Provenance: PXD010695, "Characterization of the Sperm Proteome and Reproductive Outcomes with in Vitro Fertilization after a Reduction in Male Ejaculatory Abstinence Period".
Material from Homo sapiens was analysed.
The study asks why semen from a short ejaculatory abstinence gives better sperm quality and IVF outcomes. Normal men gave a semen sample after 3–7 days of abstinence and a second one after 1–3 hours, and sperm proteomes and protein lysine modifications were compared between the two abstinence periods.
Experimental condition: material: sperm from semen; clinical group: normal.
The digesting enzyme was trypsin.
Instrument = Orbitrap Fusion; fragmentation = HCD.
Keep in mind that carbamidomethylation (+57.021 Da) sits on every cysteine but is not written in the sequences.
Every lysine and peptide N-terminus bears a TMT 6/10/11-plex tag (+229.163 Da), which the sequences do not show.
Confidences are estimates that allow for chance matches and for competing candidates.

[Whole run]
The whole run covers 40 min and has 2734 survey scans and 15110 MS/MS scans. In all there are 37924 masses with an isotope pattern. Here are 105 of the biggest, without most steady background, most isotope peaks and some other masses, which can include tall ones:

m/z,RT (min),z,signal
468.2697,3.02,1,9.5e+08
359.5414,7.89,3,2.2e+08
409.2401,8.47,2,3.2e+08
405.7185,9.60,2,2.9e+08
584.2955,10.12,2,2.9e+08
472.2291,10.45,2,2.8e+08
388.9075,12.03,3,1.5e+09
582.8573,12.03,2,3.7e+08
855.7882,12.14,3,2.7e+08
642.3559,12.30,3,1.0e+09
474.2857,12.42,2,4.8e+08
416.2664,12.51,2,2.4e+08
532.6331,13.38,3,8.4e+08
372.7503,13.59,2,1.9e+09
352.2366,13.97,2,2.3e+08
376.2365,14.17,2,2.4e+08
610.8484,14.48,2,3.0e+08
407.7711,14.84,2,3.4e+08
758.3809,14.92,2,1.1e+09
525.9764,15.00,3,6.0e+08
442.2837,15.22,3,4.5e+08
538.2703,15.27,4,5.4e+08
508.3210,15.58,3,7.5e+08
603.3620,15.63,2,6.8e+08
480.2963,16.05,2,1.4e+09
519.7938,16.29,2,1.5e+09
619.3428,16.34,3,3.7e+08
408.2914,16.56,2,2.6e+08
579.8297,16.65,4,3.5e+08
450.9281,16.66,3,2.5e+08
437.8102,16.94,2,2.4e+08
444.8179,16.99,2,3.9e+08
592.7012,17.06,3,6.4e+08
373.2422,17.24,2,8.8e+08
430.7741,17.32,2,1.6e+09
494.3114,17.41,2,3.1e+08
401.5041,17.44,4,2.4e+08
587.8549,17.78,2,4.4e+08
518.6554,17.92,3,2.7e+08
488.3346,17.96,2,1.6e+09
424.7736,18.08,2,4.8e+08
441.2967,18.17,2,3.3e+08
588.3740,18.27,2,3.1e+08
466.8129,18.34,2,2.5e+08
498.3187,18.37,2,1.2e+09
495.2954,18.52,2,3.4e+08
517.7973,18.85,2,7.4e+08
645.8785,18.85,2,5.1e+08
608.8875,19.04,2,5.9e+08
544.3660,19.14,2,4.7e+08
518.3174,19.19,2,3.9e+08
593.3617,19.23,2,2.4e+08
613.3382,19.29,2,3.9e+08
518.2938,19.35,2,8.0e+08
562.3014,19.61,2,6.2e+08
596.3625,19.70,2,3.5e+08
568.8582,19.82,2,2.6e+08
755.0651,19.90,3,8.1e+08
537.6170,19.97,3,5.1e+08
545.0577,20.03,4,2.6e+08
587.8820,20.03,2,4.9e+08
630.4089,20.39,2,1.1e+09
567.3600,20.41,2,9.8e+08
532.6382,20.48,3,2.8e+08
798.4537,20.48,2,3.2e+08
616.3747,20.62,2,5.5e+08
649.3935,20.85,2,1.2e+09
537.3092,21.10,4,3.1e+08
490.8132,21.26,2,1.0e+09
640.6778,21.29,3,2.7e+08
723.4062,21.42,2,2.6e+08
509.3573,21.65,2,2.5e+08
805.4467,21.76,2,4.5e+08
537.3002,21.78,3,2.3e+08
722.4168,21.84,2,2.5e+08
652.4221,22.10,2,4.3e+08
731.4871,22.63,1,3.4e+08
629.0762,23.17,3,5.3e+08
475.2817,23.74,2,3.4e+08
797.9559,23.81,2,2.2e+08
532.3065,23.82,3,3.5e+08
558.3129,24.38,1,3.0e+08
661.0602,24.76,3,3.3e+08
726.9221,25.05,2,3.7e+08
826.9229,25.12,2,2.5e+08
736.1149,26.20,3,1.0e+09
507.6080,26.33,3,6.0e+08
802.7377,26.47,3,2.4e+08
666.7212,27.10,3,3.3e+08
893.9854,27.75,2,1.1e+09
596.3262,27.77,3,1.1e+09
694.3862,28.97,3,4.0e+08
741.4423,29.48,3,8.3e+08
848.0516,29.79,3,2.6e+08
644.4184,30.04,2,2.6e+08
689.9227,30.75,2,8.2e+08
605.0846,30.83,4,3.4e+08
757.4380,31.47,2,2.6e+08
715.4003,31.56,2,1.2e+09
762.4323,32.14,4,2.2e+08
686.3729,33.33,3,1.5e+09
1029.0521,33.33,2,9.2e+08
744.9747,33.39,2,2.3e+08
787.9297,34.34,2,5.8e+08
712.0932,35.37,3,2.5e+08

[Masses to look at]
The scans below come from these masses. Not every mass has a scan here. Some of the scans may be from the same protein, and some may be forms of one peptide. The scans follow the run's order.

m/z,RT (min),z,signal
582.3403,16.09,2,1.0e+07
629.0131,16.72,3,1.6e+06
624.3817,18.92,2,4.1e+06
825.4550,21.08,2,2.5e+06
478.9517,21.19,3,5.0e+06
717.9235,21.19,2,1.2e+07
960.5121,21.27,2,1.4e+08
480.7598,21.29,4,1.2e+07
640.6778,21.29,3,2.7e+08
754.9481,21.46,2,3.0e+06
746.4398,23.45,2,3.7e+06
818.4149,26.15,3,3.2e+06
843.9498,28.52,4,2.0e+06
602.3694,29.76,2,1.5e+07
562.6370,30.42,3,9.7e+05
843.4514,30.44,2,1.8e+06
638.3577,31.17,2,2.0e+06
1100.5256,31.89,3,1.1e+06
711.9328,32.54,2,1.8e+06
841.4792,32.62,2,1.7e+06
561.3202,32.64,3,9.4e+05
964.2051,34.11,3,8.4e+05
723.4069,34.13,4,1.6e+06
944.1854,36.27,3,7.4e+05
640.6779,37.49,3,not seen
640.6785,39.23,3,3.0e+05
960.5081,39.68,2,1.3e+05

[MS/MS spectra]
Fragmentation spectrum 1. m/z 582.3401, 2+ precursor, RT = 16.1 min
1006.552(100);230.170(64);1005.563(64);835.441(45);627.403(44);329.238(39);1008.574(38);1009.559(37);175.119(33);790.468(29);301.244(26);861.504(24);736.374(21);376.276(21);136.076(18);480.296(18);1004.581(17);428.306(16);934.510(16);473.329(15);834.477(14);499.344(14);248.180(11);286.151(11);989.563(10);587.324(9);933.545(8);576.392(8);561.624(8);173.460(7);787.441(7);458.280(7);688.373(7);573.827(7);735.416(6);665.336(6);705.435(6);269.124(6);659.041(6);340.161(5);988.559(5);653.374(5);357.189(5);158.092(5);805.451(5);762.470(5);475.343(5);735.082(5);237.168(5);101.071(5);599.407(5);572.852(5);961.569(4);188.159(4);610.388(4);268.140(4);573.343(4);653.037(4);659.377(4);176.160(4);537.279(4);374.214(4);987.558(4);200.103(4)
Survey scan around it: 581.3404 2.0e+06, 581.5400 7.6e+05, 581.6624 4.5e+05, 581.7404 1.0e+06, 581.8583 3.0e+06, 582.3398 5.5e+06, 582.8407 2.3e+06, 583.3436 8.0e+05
Rank 1: VVAQYAQR
Match confidence: 99%
Protein: Superkiller complex protein 3 (SKIC3, Q6PGP7)
Interpreted peaks: [(101.071, "immonium Q"), (136.076, "immonium Y"), (158.092, "y1-NH3"), (175.119, "y1"), (230.170, "intact tag"), (286.151, "y2-NH3"), (301.244, "a1"), (329.238, "b1"), (357.189, "y3-NH3"), (374.214, "y3"), (428.306, "b2"), (499.344, "b3"), (537.279, "y4"), (573.827, "p-NH3++"), (599.407, "a4"), (627.403, "b4"), (665.336, "y5"), (736.374, "y6"), (762.470, "a5"), (790.468, "b5"), (835.441, "y7"), (861.504, "b6"), (961.569, "a7"), (989.563, "b7")]

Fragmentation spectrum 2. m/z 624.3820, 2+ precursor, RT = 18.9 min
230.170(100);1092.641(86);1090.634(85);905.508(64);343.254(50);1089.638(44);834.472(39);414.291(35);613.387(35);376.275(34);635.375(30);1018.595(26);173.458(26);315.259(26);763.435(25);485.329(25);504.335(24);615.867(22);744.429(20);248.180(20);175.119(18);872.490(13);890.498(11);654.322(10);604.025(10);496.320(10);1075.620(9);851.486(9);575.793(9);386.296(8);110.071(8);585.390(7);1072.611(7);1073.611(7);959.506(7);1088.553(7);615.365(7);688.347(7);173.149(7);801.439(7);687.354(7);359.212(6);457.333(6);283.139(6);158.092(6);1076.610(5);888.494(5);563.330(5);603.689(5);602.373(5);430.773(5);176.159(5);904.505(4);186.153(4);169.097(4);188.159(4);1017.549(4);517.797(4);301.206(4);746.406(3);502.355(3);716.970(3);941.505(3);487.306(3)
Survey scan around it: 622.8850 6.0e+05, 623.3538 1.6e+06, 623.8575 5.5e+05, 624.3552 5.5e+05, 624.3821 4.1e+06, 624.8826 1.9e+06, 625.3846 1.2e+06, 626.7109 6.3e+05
Rank 1: LAAQMQK
Match confidence: 99%
Protein: Dynein axonemal heavy chain 3 (DNAH3, Q8TD57)
Interpreted peaks: [(230.170, "intact tag"), (315.259, "a1"), (343.254, "b1"), (376.275, "y1"), (386.296, "a2"), (414.291, "b2"), (457.333, "a3"), (485.329, "b3"), (487.306, "y2-NH3"), (504.335, "y2"), (585.390, "a4"), (613.387, "b4"), (615.867, "p-NH3++"), (635.375, "y3"), (744.429, "b5"), (746.406, "y4-NH3"), (763.435, "y4"), (834.472, "y5"), (872.490, "b6"), (905.508, "y6")]

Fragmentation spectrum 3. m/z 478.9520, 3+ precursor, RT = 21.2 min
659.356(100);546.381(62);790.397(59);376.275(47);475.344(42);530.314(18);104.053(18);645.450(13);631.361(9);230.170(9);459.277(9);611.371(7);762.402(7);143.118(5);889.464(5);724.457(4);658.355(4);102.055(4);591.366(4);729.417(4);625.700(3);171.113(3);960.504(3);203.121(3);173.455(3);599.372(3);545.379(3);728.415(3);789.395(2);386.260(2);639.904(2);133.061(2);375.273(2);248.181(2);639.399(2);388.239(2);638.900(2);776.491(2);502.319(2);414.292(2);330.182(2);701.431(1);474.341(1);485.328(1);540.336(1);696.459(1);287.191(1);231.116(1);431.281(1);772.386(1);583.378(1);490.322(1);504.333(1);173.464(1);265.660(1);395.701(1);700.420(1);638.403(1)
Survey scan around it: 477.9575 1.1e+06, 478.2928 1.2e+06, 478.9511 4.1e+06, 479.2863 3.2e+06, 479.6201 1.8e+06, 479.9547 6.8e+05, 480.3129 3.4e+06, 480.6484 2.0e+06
Rank 1: GTAAEMVAVK
Match confidence: 99%
Protein: Sec1 family domain-containing protein 1 (SCFD1, Q8WVM8)
Interpreted peaks: [(102.055, "immonium E"), (104.053, "immonium M"), (143.118, "internal-VA-CO"), (171.113, "internal-VA"), (203.121, "internal-MV-CO"), (230.170, "intact tag"), (231.116, "internal-MV"), (287.191, "b1"), (376.275, "y1"), (388.239, "b2"), (431.281, "a3"), (459.277, "b3"), (475.344, "y2"), (502.319, "a4"), (530.314, "b4"), (546.381, "y3"), (631.361, "a5"), (645.450, "y4"), (659.356, "b5"), (762.402, "a6"), (772.386, "b6-H2O"), (776.491, "y5"), (790.397, "b6"), (889.464, "b7"), (960.504, "b8")]
Probable co-eluting peptide: ALANEISQK [z=3] - b2 414.292, b3 485.328, y2 504.333, y3 591.366, b4 599.372, b5 728.415

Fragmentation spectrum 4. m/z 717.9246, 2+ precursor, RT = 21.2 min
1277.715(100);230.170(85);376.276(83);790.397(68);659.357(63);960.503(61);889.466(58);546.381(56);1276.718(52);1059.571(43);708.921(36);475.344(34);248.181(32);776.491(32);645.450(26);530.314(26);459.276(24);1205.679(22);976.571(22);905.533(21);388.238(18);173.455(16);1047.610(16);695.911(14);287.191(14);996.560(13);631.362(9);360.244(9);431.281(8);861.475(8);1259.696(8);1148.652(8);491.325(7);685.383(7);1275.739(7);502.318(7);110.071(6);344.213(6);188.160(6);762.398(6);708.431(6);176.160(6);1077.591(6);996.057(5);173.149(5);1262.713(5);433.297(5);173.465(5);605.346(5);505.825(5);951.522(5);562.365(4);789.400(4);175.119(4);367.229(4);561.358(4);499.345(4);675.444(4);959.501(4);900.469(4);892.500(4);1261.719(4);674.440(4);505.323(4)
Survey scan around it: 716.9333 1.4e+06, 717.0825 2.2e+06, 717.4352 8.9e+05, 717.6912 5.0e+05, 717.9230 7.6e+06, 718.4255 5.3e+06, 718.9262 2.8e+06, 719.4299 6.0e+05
The same neutral mass as scan 3, at another charge and at about the same time. Recurring here: scan 3's b6, b7, b8, y1, y2, y3, y4 and y5.
Rank 1: GTAAEMVAVK
Match confidence: 99%
Protein: Sec1 family domain-containing protein 1 (SCFD1, Q8WVM8)
Interpreted peaks: [(230.170, "intact tag"), (287.191, "b1"), (360.244, "a2"), (376.276, "y1"), (388.238, "b2"), (431.281, "a3"), (459.276, "b3"), (475.344, "y2"), (502.318, "a4"), (530.314, "b4"), (546.381, "y3"), (631.362, "a5"), (645.450, "y4"), (659.357, "b5"), (708.921, "p-H2O++"), (762.398, "a6"), (776.491, "y5"), (790.397, "b6"), (861.475, "a7"), (889.466, "b7"), (905.533, "y6"), (960.503, "b8"), (976.571, "y7"), (1047.610, "y8"), (1059.571, "b9"), (1148.652, "y9")]

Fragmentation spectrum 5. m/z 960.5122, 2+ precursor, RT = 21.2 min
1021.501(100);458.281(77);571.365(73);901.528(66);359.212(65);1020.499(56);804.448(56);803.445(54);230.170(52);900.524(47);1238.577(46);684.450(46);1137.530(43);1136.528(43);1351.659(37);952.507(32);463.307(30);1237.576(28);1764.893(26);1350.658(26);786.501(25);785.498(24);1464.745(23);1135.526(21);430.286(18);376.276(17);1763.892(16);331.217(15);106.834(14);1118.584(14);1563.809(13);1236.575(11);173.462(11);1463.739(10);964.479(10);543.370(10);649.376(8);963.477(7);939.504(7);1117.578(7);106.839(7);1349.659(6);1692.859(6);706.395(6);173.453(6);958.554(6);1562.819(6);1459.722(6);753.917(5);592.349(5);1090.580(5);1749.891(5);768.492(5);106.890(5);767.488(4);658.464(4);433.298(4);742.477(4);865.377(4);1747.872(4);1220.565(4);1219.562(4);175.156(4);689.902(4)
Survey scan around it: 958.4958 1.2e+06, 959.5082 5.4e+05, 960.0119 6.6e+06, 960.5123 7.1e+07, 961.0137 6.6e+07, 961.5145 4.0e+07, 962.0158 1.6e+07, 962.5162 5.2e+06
Rank 1: EVILTN[+0.9840]GCPGGESK
Match confidence: 99%
Protein: Sperm acrosome membrane-associated protein 1 (SPACA1, Q9HBV2)
Interpreted peaks: [(230.170, "intact tag"), (331.217, "a1"), (359.212, "b1"), (376.276, "y1"), (430.286, "a2"), (458.281, "b2"), (463.307, "y2"), (543.370, "a3"), (571.365, "b3"), (592.349, "y3"), (649.376, "y4"), (684.450, "b4"), (706.395, "y5"), (767.488, "b5-H2O"), (785.498, "b5"), (803.445, "y6"), (900.524, "b6"), (963.477, "y7"), (1020.499, "y8"), (1117.578, "b8"), (1135.526, "y9"), (1236.575, "y10"), (1349.659, "y11")]

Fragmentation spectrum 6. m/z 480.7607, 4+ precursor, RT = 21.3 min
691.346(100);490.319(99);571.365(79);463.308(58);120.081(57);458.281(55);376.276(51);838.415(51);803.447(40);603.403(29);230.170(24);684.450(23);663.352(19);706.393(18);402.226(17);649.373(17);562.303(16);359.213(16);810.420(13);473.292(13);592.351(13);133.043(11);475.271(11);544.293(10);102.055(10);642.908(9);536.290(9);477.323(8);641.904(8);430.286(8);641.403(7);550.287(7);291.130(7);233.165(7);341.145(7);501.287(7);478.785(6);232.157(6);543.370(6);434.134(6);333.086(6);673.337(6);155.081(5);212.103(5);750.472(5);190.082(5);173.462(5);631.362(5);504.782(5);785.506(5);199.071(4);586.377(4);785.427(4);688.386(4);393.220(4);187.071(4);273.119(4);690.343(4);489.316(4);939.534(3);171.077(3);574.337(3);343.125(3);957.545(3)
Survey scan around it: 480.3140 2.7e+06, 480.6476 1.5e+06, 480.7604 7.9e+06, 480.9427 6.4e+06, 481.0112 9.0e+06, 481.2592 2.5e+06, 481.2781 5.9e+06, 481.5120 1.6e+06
Same neutral mass as scan 5, in a different charge state and at about the same time. Recurring here: that scan's b3, b4, y1, y2, y3, y4, y5 and y6.
Rank 1: EVILTN[+0.9840]GCPGGESK
Match confidence: 95%
Protein: Sperm acrosome membrane-associated protein 1 (SPACA1, Q9HBV2)
Interpreted peaks: [(102.055, "immonium E"), (133.043, "immonium C(cam)"), (155.081, "internal-PG"), (187.071, "internal-GE"), (212.103, "internal-PGG"), (230.170, "intact tag"), (232.157, "y2++"), (333.086, "internal-N[+0.9840]GC"), (341.145, "internal-PGGE"), (359.213, "b1"), (376.276, "y1"), (393.220, "y6-H2O++"), (402.226, "y6++"), (430.286, "a2"), (434.134, "internal-TN[+0.9840]GC"), (458.281, "b2"), (463.308, "y2"), (543.370, "a3"), (571.365, "b3"), (574.337, "y3-H2O"), (592.351, "y3"), (631.362, "y4-H2O"), (649.373, "y4"), (684.450, "b4"), (688.386, "y5-H2O"), (706.393, "y5"), (803.447, "y6"), (939.534, "b7-H2O"), (957.545, "b7")]

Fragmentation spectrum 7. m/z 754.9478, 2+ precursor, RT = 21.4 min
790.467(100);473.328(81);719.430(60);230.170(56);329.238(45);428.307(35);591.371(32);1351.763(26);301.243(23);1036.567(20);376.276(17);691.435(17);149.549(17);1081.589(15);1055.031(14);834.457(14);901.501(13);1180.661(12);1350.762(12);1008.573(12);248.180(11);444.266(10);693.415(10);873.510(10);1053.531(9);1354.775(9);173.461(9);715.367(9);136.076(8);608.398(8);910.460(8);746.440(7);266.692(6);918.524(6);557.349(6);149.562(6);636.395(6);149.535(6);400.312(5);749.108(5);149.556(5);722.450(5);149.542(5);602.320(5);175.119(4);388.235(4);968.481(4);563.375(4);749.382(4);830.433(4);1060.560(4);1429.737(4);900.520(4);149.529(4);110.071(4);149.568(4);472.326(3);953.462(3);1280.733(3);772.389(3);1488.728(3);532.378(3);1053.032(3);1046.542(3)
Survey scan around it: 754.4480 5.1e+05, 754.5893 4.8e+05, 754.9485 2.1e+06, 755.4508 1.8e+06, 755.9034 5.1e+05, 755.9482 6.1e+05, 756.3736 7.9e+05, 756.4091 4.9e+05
Rank 1: VVYQPGYPK
Match confidence: 99%
Protein: Superkiller complex protein 3 (SKIC3, Q6PGP7)
Interpreted peaks: [(136.076, "immonium Y"), (230.170, "intact tag"), (301.243, "a1"), (329.238, "b1"), (376.276, "y1"), (400.312, "a2"), (428.307, "b2"), (473.328, "y2"), (563.375, "a3"), (591.371, "b3"), (636.395, "y3"), (691.435, "a4"), (693.415, "y4"), (719.430, "b4"), (746.440, "p-NH3++"), (790.467, "y5"), (873.510, "b6"), (901.501, "y6-NH3"), (918.524, "y6"), (1008.573, "a7"), (1036.567, "b7"), (1081.589, "y7"), (1180.661, "y8")]

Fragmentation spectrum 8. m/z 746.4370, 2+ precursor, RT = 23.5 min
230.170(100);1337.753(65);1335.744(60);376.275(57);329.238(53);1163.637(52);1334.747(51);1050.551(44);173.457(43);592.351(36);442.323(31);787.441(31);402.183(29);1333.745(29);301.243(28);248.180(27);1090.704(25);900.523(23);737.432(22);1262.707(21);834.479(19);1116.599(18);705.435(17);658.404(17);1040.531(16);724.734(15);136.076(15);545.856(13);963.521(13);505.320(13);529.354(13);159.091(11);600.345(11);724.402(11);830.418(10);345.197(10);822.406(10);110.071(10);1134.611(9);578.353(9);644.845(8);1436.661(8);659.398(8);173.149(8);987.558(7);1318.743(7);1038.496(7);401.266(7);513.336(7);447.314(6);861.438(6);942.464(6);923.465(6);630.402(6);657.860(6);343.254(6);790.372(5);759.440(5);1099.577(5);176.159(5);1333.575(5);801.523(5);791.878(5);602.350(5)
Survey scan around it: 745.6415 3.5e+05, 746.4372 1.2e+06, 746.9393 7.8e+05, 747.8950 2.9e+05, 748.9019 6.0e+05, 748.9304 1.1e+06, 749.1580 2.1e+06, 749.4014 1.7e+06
Rank 1: VLSEEISEK
Match confidence: 99%
Protein: Dynein axonemal heavy chain 3 (DNAH3, Q8TD57)
Interpreted peaks: [(230.170, "intact tag"), (301.243, "a1"), (329.238, "b1"), (376.275, "y1"), (442.323, "b2"), (505.320, "y2"), (529.354, "b3"), (592.351, "y3"), (630.402, "a4"), (658.404, "b4"), (705.435, "y4"), (737.432, "p-H2O++"), (759.440, "a5"), (787.441, "b5"), (834.479, "y5"), (900.523, "b6"), (963.521, "y6"), (987.558, "b7"), (1050.551, "y7"), (1116.599, "b8"), (1163.637, "y8")]

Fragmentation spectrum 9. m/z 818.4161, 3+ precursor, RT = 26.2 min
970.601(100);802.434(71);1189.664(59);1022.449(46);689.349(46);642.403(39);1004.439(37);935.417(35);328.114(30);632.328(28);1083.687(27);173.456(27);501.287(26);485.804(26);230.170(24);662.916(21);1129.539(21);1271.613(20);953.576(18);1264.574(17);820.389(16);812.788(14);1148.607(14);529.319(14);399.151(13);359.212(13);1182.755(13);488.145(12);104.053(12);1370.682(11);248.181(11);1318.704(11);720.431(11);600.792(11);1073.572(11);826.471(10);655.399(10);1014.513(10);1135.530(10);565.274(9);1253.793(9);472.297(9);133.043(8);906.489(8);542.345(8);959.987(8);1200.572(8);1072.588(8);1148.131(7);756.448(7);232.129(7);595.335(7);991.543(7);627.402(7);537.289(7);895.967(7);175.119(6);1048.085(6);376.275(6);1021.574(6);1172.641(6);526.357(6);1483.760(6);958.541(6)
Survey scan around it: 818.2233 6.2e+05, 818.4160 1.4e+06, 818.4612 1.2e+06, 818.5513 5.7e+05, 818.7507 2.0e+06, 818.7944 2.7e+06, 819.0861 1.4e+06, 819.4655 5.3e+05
Rank 1: DGVMGMN[+0.9840]SIEPAKETTTNV
Match confidence: 99%
Protein: Solute carrier family 2, facilitated glucose transporter member 14 (SLC2A14, Q8TDB8)
Interpreted peaks: [(104.053, "immonium M"), (230.170, "intact tag"), (232.129, "y2"), (501.287, "b3"), (526.357, "internal-PAK"), (595.335, "y9++"), (632.328, "b4"), (655.399, "internal-EPAK"), (689.349, "b5"), (756.448, "internal-PAKET"), (820.389, "b6"), (935.417, "b7"), (959.987, "b14++"), (1004.439, "b8-H2O"), (1021.574, "y7"), (1022.449, "b8"), (1135.530, "b9"), (1172.641, "y9-NH3"), (1189.664, "y9"), (1264.574, "b10"), (1318.704, "y10")]

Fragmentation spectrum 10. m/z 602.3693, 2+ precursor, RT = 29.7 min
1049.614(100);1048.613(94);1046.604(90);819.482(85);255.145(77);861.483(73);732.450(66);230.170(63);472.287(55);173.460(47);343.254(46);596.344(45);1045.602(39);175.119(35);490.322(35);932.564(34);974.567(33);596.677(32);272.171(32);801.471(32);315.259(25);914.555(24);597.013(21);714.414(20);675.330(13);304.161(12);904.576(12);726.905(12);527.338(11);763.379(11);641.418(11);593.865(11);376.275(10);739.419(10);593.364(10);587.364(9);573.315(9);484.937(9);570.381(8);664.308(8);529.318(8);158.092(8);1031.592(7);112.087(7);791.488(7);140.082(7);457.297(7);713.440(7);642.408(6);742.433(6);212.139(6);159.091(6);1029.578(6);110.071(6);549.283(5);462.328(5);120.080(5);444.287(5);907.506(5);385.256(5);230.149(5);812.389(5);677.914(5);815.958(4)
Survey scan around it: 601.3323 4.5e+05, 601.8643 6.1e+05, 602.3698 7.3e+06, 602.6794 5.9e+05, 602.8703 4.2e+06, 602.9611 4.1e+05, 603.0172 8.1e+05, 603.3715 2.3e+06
Rank 1: LFIESIPR
Match confidence: 99%
Protein: Dynein axonemal heavy chain 3 (DNAH3, Q8TD57)
Interpreted peaks: [(112.087, "immonium R-NH3"), (120.080, "immonium F"), (158.092, "y1-NH3"), (175.119, "y1"), (230.170, "intact tag"), (255.145, "y2-NH3"), (272.171, "y2"), (315.259, "a1"), (343.254, "b1"), (385.256, "y3"), (462.328, "a2"), (472.287, "y4"), (490.322, "b2"), (593.364, "p-H2O++"), (593.865, "p-H2O++ isotope"), (714.414, "y6"), (732.450, "b4"), (791.488, "a5"), (801.471, "b5-H2O"), (819.482, "b5"), (861.483, "y7"), (914.555, "b6-H2O"), (932.564, "b6")]

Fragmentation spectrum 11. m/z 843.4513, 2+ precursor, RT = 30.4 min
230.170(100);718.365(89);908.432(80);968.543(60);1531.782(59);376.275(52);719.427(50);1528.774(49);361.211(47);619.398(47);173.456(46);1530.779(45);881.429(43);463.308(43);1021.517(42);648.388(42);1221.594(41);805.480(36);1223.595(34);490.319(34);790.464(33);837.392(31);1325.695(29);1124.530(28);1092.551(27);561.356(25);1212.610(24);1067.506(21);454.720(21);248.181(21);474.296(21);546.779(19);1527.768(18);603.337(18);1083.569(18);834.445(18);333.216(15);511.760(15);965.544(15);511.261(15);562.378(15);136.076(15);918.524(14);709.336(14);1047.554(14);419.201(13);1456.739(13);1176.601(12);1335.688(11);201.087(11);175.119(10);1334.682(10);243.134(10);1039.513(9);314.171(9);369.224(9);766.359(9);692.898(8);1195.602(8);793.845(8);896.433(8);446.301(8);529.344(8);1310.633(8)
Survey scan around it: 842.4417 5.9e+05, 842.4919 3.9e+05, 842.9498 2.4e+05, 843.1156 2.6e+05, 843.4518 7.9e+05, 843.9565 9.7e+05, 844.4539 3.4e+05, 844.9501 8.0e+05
Rank 1: MIEDYWGVSK
Match confidence: 99%
Protein: Dynein axonemal heavy chain 3 (DNAH3, Q8TD57)
Interpreted peaks: [(136.076, "immonium Y"), (230.170, "intact tag"), (243.134, "internal-IE"), (333.216, "a1"), (361.211, "b1"), (376.275, "y1"), (446.301, "a2"), (463.308, "y2"), (474.296, "b2"), (562.378, "y3"), (603.337, "b3"), (619.398, "y4"), (718.365, "b4"), (805.480, "y5"), (834.445, "p-H2O++"), (881.429, "b5"), (968.543, "y6"), (1039.513, "a6"), (1067.506, "b6"), (1083.569, "y7"), (1124.530, "b7"), (1195.602, "a8"), (1212.610, "y8"), (1223.595, "b8"), (1310.633, "b9"), (1325.695, "y9")]

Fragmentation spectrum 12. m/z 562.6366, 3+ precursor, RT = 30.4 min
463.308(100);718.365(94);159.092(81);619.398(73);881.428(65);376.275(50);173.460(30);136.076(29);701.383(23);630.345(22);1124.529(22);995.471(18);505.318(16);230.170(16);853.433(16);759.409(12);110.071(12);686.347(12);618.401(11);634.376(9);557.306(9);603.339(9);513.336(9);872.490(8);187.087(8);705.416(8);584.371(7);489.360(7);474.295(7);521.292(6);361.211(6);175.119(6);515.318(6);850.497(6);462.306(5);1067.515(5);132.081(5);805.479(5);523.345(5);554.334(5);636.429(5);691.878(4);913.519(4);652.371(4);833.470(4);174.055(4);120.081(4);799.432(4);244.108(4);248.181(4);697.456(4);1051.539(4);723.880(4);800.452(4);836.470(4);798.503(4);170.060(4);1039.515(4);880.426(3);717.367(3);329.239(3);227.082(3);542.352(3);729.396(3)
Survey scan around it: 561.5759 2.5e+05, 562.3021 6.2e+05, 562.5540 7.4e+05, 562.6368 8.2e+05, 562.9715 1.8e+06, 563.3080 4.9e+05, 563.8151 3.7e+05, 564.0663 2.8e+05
Same neutral mass as scan 11, in a different charge state and at about the same time. Shared peaks include that scan's b4, b5, b6, b7, y1, y2, y4 and y5.
Rank 1: MIEDYWGVSK
Match confidence: 99%
Protein: Dynein axonemal heavy chain 3 (DNAH3, Q8TD57)
Interpreted peaks: [(136.076, "immonium Y"), (159.092, "immonium W"), (230.170, "intact tag"), (244.108, "internal-WG"), (361.211, "b1"), (376.275, "y1"), (463.308, "y2"), (474.295, "b2"), (603.339, "b3"), (619.398, "y4"), (718.365, "b4"), (805.479, "y5"), (853.433, "a5"), (881.428, "b5"), (1039.515, "a6"), (1067.515, "b6"), (1124.529, "b7")]

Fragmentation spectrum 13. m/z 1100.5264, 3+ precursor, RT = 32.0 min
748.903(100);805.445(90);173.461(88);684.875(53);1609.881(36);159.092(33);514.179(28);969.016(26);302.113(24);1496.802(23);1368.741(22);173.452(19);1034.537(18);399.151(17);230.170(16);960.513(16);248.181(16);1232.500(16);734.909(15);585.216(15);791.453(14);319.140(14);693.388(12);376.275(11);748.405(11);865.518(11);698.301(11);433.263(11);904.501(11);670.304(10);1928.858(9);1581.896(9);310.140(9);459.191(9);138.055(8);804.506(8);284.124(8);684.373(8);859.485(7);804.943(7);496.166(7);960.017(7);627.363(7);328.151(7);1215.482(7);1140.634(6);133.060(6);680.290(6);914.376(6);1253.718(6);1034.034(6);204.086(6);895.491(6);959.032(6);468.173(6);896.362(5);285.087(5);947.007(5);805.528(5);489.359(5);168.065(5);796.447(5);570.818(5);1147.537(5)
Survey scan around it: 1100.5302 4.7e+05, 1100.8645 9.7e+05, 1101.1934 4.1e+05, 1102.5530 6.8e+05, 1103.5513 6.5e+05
Rank 1: YKDSTSLDQLPTEMPGEDDALSEWN
Match confidence: 90%
Protein: Sperm acrosome membrane-associated protein 1 (SPACA1, Q9HBV2)
Interpreted peaks: [(133.060, "y1"), (159.092, "immonium W"), (230.170, "intact tag"), (284.124, "internal-PGE"), (302.113, "y2-NH3"), (310.140, "internal-PTE-H2O"), (319.140, "y2"), (328.151, "internal-PTE"), (399.151, "internal-PGED"), (433.263, "b3++"), (459.191, "internal-PTEM"), (514.179, "internal-PGEDD"), (570.818, "b6++"), (585.216, "internal-PGEDDA"), (627.363, "b7++"), (684.875, "b8++"), (748.903, "b9++"), (796.447, "b10-H2O++"), (805.445, "b10++"), (865.518, "b3"), (895.491, "b12-H2O++"), (904.501, "b12++"), (960.017, "b13-H2O++"), (969.016, "b13++"), (1034.537, "b14++"), (1140.634, "b6"), (1215.482, "y11-NH3"), (1232.500, "y11"), (1253.718, "b7"), (1368.741, "b8"), (1496.802, "b9"), (1581.896, "a10"), (1609.881, "b10")]

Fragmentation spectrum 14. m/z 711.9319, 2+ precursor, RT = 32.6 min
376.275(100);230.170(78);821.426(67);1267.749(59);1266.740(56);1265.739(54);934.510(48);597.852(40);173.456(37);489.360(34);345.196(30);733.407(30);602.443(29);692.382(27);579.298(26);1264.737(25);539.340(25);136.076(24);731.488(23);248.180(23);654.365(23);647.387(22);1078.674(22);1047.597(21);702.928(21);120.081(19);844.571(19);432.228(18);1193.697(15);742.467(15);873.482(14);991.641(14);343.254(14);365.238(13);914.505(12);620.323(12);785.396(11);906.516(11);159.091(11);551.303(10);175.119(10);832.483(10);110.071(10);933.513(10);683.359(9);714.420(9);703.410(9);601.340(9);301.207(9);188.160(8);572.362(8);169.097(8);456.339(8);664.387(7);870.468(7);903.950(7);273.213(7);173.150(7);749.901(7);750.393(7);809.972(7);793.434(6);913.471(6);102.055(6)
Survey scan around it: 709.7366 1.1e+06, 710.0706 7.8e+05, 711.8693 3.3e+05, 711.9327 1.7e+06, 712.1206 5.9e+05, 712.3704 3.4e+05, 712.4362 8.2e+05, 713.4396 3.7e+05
Rank 1: DSFLEIIK
Match confidence: 99%
Protein: Dynein axonemal heavy chain 3 (DNAH3, Q8TD57)
Interpreted peaks: [(102.055, "immonium E"), (120.081, "immonium F"), (230.170, "intact tag"), (345.196, "b1"), (376.275, "y1"), (432.228, "b2"), (489.360, "y2"), (551.303, "a3"), (579.298, "b3"), (602.443, "y3"), (664.387, "a4"), (692.382, "b4"), (702.928, "p-H2O++"), (731.488, "y4"), (793.434, "a5"), (821.426, "b5"), (844.571, "y5"), (906.516, "a6"), (934.510, "b6"), (991.641, "y6"), (1047.597, "b7"), (1078.674, "y7")]

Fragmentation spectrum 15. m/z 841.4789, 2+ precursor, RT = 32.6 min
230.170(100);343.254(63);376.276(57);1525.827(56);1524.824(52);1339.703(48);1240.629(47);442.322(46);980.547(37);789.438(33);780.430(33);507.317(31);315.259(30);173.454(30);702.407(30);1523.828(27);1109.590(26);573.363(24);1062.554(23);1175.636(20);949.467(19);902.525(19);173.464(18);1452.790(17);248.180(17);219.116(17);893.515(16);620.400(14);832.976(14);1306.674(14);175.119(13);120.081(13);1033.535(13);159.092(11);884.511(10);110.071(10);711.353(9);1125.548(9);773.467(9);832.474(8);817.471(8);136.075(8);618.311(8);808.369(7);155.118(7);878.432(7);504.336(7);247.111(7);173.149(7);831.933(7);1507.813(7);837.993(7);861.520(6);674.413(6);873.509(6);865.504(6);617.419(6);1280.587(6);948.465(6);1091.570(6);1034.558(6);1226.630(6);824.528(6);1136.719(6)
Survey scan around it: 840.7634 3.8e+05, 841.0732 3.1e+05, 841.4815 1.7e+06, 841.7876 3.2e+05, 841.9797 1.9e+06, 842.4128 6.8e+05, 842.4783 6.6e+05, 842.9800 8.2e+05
Rank 1: LVMESICIMK
Match confidence: 99%
Protein: Dynein axonemal heavy chain 3 (DNAH3, Q8TD57)
Interpreted peaks: [(230.170, "intact tag"), (315.259, "a1"), (343.254, "b1"), (376.276, "y1"), (442.322, "b2"), (507.317, "y2"), (573.363, "b3"), (620.400, "y3"), (674.413, "a4"), (702.407, "b4"), (780.430, "y4"), (789.438, "b5"), (832.474, "p-H2O++"), (832.976, "p-H2O++ isotope"), (884.511, "b6-H2O"), (893.515, "y5"), (902.525, "b6"), (980.547, "y6"), (1034.558, "a7"), (1062.554, "b7"), (1091.570, "y7-H2O"), (1109.590, "y7"), (1175.636, "b8"), (1240.629, "y8"), (1306.674, "b9"), (1339.703, "y9")]
Probable co-eluting peptide: ICDPYAWLEDPDSEQTK [z=3] - b3 618.311, b5 878.432, b6 949.467, y7 1033.535

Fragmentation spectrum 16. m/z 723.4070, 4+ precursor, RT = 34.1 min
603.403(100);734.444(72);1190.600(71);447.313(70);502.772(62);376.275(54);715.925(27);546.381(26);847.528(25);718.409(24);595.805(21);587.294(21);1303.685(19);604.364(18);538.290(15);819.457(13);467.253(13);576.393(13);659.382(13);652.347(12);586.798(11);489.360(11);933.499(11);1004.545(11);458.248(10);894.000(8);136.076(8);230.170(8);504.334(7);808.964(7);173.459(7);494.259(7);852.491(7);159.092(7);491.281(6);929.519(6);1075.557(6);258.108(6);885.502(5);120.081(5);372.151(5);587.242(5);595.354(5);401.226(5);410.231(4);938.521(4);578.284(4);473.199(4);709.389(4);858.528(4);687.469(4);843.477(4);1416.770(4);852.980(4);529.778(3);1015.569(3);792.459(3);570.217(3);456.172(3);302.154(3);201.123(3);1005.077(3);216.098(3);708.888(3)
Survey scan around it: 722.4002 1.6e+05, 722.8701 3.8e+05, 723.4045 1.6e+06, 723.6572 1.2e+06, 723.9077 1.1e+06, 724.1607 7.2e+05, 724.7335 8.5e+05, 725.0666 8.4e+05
Rank 1: NKVPYEQLWSTAYEFSIK
Match confidence: 99%
Protein: Dynein axonemal heavy chain 3 (DNAH3, Q8TD57)
Interpreted peaks: [(120.081, "immonium F"), (136.076, "immonium Y"), (159.092, "immonium W"), (230.170, "intact tag"), (376.275, "y1"), (489.360, "y2"), (576.393, "y3"), (595.354, "b6++"), (659.382, "b7++"), (715.925, "b8++"), (808.964, "b9++"), (843.477, "b10-H2O++"), (894.000, "b11-H2O++"), (929.519, "b12-H2O++"), (938.521, "b12++"), (1015.569, "y6")]

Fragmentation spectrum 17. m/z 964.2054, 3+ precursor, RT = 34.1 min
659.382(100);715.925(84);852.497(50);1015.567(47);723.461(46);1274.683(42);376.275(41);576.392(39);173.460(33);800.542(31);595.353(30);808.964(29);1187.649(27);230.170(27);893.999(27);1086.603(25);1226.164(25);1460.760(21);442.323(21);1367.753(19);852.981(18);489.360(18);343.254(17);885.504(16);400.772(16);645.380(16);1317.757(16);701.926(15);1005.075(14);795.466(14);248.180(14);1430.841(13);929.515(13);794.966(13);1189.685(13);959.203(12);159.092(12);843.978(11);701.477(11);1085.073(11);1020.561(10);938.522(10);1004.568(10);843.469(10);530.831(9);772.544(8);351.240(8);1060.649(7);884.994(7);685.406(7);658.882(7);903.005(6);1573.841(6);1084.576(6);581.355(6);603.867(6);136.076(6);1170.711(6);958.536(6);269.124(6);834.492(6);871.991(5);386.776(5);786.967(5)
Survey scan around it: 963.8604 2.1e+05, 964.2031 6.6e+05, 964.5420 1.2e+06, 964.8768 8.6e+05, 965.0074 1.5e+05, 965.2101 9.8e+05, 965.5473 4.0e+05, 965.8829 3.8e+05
The same neutral mass as scan 16, at another charge and at about the same time. The peaks in common include that scan's b7++, b8++, b9++, b12++, y1, y2, y3 and y6.
Rank 1: NKVPYEQLWSTAYEFSIK
Match confidence: 99%
Protein: Dynein axonemal heavy chain 3 (DNAH3, Q8TD57)
Interpreted peaks: [(136.076, "immonium Y"), (159.092, "immonium W"), (230.170, "intact tag"), (351.240, "b2++"), (376.275, "y1"), (400.772, "b3++"), (489.360, "y2"), (530.831, "b5++"), (576.392, "y3"), (595.353, "b6++"), (659.382, "b7++"), (701.477, "b2"), (715.925, "b8++"), (723.461, "y4"), (772.544, "a3"), (800.542, "b3"), (808.964, "b9++"), (834.492, "y5-H2O"), (843.469, "b10-H2O++"), (843.978, "b10-H2O++ isotope"), (852.497, "y5"), (893.999, "b11-H2O++"), (903.005, "b11++"), (929.515, "b12-H2O++"), (938.522, "b12++"), (958.536, "p-NH3+++"), (1015.567, "y6"), (1060.649, "b5"), (1084.576, "b14++"), (1085.073, "b14++ isotope"), (1086.603, "y7"), (1187.649, "y8"), (1274.683, "y9"), (1317.757, "b7"), (1430.841, "b8"), (1460.760, "y10"), (1573.841, "y11")]

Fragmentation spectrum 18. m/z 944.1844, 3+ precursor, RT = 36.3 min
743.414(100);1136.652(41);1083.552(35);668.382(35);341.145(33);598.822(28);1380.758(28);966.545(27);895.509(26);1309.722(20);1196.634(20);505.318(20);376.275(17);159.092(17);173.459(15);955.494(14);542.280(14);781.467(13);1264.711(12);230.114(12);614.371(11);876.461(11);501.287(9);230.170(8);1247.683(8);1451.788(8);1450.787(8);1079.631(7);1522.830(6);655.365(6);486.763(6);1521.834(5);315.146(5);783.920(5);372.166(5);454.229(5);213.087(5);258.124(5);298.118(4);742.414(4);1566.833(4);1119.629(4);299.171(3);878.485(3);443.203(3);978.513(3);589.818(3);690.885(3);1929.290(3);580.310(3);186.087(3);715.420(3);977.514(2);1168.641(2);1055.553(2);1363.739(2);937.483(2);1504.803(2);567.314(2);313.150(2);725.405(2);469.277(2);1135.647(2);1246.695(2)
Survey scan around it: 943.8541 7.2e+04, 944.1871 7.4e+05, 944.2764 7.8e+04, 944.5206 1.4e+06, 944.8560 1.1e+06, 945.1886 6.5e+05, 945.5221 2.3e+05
Rank 1: AAELEPDQLLAWQGLANLYEK
Match confidence: 99%
Protein: Superkiller complex protein 3 (SKIC3, Q6PGP7)
Interpreted peaks: [(159.092, "immonium W"), (186.087, "internal-QG"), (213.087, "internal-PD"), (230.170, "intact tag"), (258.124, "internal-AW"), (299.171, "internal-QGL"), (315.146, "internal-WQ"), (341.145, "internal-PDQ"), (372.166, "internal-WQG"), (376.275, "y1"), (443.203, "internal-AWQG"), (454.229, "internal-PDQL"), (501.287, "b3"), (505.318, "y2"), (567.314, "internal-PDQLL"), (614.371, "b4"), (668.382, "y3"), (715.420, "a5"), (725.405, "b5-H2O"), (743.414, "b5"), (781.467, "y4"), (878.485, "y5-NH3"), (895.509, "y5"), (937.483, "b7-H2O"), (955.494, "b7"), (966.545, "y6"), (1055.553, "a8"), (1079.631, "y7"), (1083.552, "b8"), (1119.629, "y8-NH3"), (1136.652, "y8"), (1168.641, "a9"), (1196.634, "b9"), (1246.695, "y9-H2O"), (1247.683, "y9-NH3"), (1264.711, "y9"), (1309.722, "b10"), (1363.739, "b11-NH3"), (1380.758, "b11"), (1450.787, "y10"), (1451.788, "y10 isotope"), (1504.803, "y11-NH3"), (1521.834, "y11"), (1522.830, "y11 isotope"), (1566.833, "b12")]

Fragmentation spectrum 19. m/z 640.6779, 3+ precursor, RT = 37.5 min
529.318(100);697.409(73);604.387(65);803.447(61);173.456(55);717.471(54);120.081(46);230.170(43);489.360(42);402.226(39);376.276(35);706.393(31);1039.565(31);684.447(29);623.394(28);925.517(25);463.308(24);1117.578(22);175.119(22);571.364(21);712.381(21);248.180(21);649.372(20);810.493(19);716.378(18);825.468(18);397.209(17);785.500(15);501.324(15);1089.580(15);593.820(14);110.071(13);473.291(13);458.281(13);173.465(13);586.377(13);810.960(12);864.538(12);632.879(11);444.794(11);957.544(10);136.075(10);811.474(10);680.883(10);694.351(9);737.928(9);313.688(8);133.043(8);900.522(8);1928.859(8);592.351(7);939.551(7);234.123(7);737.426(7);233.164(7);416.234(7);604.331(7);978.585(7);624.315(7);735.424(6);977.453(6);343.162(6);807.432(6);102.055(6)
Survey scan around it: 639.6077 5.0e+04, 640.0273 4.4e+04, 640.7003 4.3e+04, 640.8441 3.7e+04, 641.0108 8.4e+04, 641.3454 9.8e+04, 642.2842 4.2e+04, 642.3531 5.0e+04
The same neutral mass as scan 6, in a different charge state, but 16 min later. Recurring here: that scan's b7, y1, y2, y3, y4, y5, y6 and y6++.
Rank 1: EVILTN[+0.9840]GCPGGESK
Match confidence: 99%
Protein: Sperm acrosome membrane-associated protein 1 (SPACA1, Q9HBV2)
Interpreted peaks: [(102.055, "immonium E"), (133.043, "immonium C(cam)"), (230.170, "intact tag"), (376.276, "y1"), (402.226, "y6++"), (458.281, "b2"), (463.308, "y2"), (571.364, "b3"), (592.351, "y3"), (649.372, "y4"), (684.447, "b4"), (706.393, "y5"), (785.500, "b5"), (803.447, "y6"), (900.522, "b6"), (957.544, "b7"), (1089.580, "a8"), (1117.578, "b8")]

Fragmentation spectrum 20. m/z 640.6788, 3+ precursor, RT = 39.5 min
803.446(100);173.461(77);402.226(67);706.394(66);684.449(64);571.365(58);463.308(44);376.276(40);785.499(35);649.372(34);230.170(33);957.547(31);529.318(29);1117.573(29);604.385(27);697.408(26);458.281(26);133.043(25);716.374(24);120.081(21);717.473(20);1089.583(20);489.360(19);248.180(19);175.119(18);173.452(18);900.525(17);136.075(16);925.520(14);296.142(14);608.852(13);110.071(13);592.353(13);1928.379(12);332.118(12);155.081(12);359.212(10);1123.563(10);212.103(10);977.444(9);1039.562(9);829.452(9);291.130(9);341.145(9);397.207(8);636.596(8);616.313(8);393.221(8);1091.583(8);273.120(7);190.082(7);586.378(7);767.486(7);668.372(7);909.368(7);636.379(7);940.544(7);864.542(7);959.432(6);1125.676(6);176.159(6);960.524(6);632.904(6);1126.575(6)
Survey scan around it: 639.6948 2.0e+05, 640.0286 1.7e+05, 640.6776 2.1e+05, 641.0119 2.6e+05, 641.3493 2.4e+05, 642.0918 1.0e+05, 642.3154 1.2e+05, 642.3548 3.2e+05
Same neutral mass as scan 6, at another charge, but 18 min later. Shared peaks include that scan's b7, y1, y2, y3, y4, y5, y6 and y6++.
Rank 1: EVILTN[+0.9840]GCPGGESK
Match confidence: 99%
Protein: Sperm acrosome membrane-associated protein 1 (SPACA1, Q9HBV2)
Interpreted peaks: [(133.043, "immonium C(cam)"), (155.081, "internal-PG"), (212.103, "internal-PGG"), (230.170, "intact tag"), (341.145, "internal-PGGE"), (359.212, "b1"), (376.276, "y1"), (393.221, "y6-H2O++"), (402.226, "y6++"), (458.281, "b2"), (463.308, "y2"), (571.365, "b3"), (592.353, "y3"), (649.372, "y4"), (684.449, "b4"), (706.394, "y5"), (767.486, "b5-H2O"), (785.499, "b5"), (803.446, "y6"), (900.525, "b6"), (957.547, "b7"), (1089.583, "a8"), (1117.573, "b8")]

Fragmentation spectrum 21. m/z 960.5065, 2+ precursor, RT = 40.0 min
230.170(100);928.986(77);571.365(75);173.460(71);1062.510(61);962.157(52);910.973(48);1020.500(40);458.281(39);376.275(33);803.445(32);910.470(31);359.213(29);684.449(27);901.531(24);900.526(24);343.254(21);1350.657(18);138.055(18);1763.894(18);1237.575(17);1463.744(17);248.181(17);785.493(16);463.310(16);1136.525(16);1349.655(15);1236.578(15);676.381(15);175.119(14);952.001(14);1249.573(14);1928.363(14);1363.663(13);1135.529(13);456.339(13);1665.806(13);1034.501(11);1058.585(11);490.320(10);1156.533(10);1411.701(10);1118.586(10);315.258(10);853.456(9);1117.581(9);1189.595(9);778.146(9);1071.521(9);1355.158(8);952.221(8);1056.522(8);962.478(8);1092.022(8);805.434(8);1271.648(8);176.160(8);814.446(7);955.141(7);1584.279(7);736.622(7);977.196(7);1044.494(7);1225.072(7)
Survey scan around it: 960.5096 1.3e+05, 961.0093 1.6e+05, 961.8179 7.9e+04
Same precursor as scan 5, but 19 min later. Shared peaks include scan 5's b8, y1, y2, y6, y8, y9, y10 and y11.
Rank 1: EVILTN[+0.9840]GCPGGESK
Match confidence: 90%
Protein: Sperm acrosome membrane-associated protein 1 (SPACA1, Q9HBV2)
Interpreted peaks: [(230.170, "intact tag"), (359.213, "b1"), (376.275, "y1"), (458.281, "b2"), (463.310, "y2"), (571.365, "b3"), (684.449, "b4"), (785.493, "b5"), (803.445, "y6"), (900.526, "b6"), (901.531, "b6 isotope"), (952.001, "p-NH3++"), (1020.500, "y8"), (1117.581, "b8"), (1118.586, "b8 isotope"), (1135.529, "y9"), (1136.525, "y9 isotope"), (1236.578, "y10"), (1237.575, "y10 isotope"), (1271.648, "b10"), (1349.655, "y11"), (1350.657, "y11 isotope")]

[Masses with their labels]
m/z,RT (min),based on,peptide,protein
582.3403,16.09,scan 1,VVAQYAQR,SKIC3
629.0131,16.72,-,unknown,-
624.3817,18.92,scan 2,LAAQMQK,DNAH3
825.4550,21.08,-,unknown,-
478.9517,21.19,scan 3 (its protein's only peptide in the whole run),GTAAEMVAVK,SCFD1 (rests on one peptide)
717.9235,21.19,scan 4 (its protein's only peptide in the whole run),GTAAEMVAVK,SCFD1 (rests on one peptide)
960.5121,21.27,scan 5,EVILTN[+0.9840]GCPGGESK,SPACA1
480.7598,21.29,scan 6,EVILTN[+0.9840]GCPGGESK,SPACA1
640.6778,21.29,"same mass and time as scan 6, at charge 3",EVILTN[+0.9840]GCPGGESK,SPACA1
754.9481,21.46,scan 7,VVYQPGYPK,SKIC3
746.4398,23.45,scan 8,VLSEEISEK,DNAH3
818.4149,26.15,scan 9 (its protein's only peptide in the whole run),DGVMGMN[+0.9840]SIEPAKETTTNV,SLC2A14 (rests on one peptide)
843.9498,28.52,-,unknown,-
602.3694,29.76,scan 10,LFIESIPR,DNAH3
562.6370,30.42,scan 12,MIEDYWGVSK,DNAH3
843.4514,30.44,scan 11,MIEDYWGVSK,DNAH3
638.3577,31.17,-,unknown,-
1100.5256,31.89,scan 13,YKDSTSLDQLPTEMPGEDDALSEWN,SPACA1
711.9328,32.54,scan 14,DSFLEIIK,DNAH3
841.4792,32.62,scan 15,LVMESICIMK,DNAH3
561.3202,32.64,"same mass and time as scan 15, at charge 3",LVMESICIMK,DNAH3
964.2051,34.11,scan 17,NKVPYEQLWSTAYEFSIK,DNAH3
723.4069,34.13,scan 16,NKVPYEQLWSTAYEFSIK,DNAH3
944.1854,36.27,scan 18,AAELEPDQLLAWQGLANLYEK,SKIC3
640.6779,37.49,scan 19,EVILTN[+0.9840]GCPGGESK,SPACA1
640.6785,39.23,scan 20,EVILTN[+0.9840]GCPGGESK,SPACA1
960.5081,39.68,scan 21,EVILTN[+0.9840]GCPGGESK,SPACA1

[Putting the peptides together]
- Scans 1, 7 and 18: 3 peptides of Superkiller complex protein 3 (SKIC3, Q6PGP7). These scans cover residues 66-86, 1202-1209 and 1508-1516 of its 1564 residues.
- Scans 2, 8, 10, 11, 12, 14, 15, 16 and 17: 7 peptides of Dynein axonemal heavy chain 3 (DNAH3, Q8TD57). These scans cover residues 309-316, 514-521, 865-882, 2797-2806, 2822-2831, 2915-2921 and 3268-3276 of its 4116 residues.
- Scans 5, 6, 13, 19, 20 and 21: 2 peptides of Sperm acrosome membrane-associated protein 1 (SPACA1, Q9HBV2). These scans cover residues 94-107 and 269-293 of its 294 residues.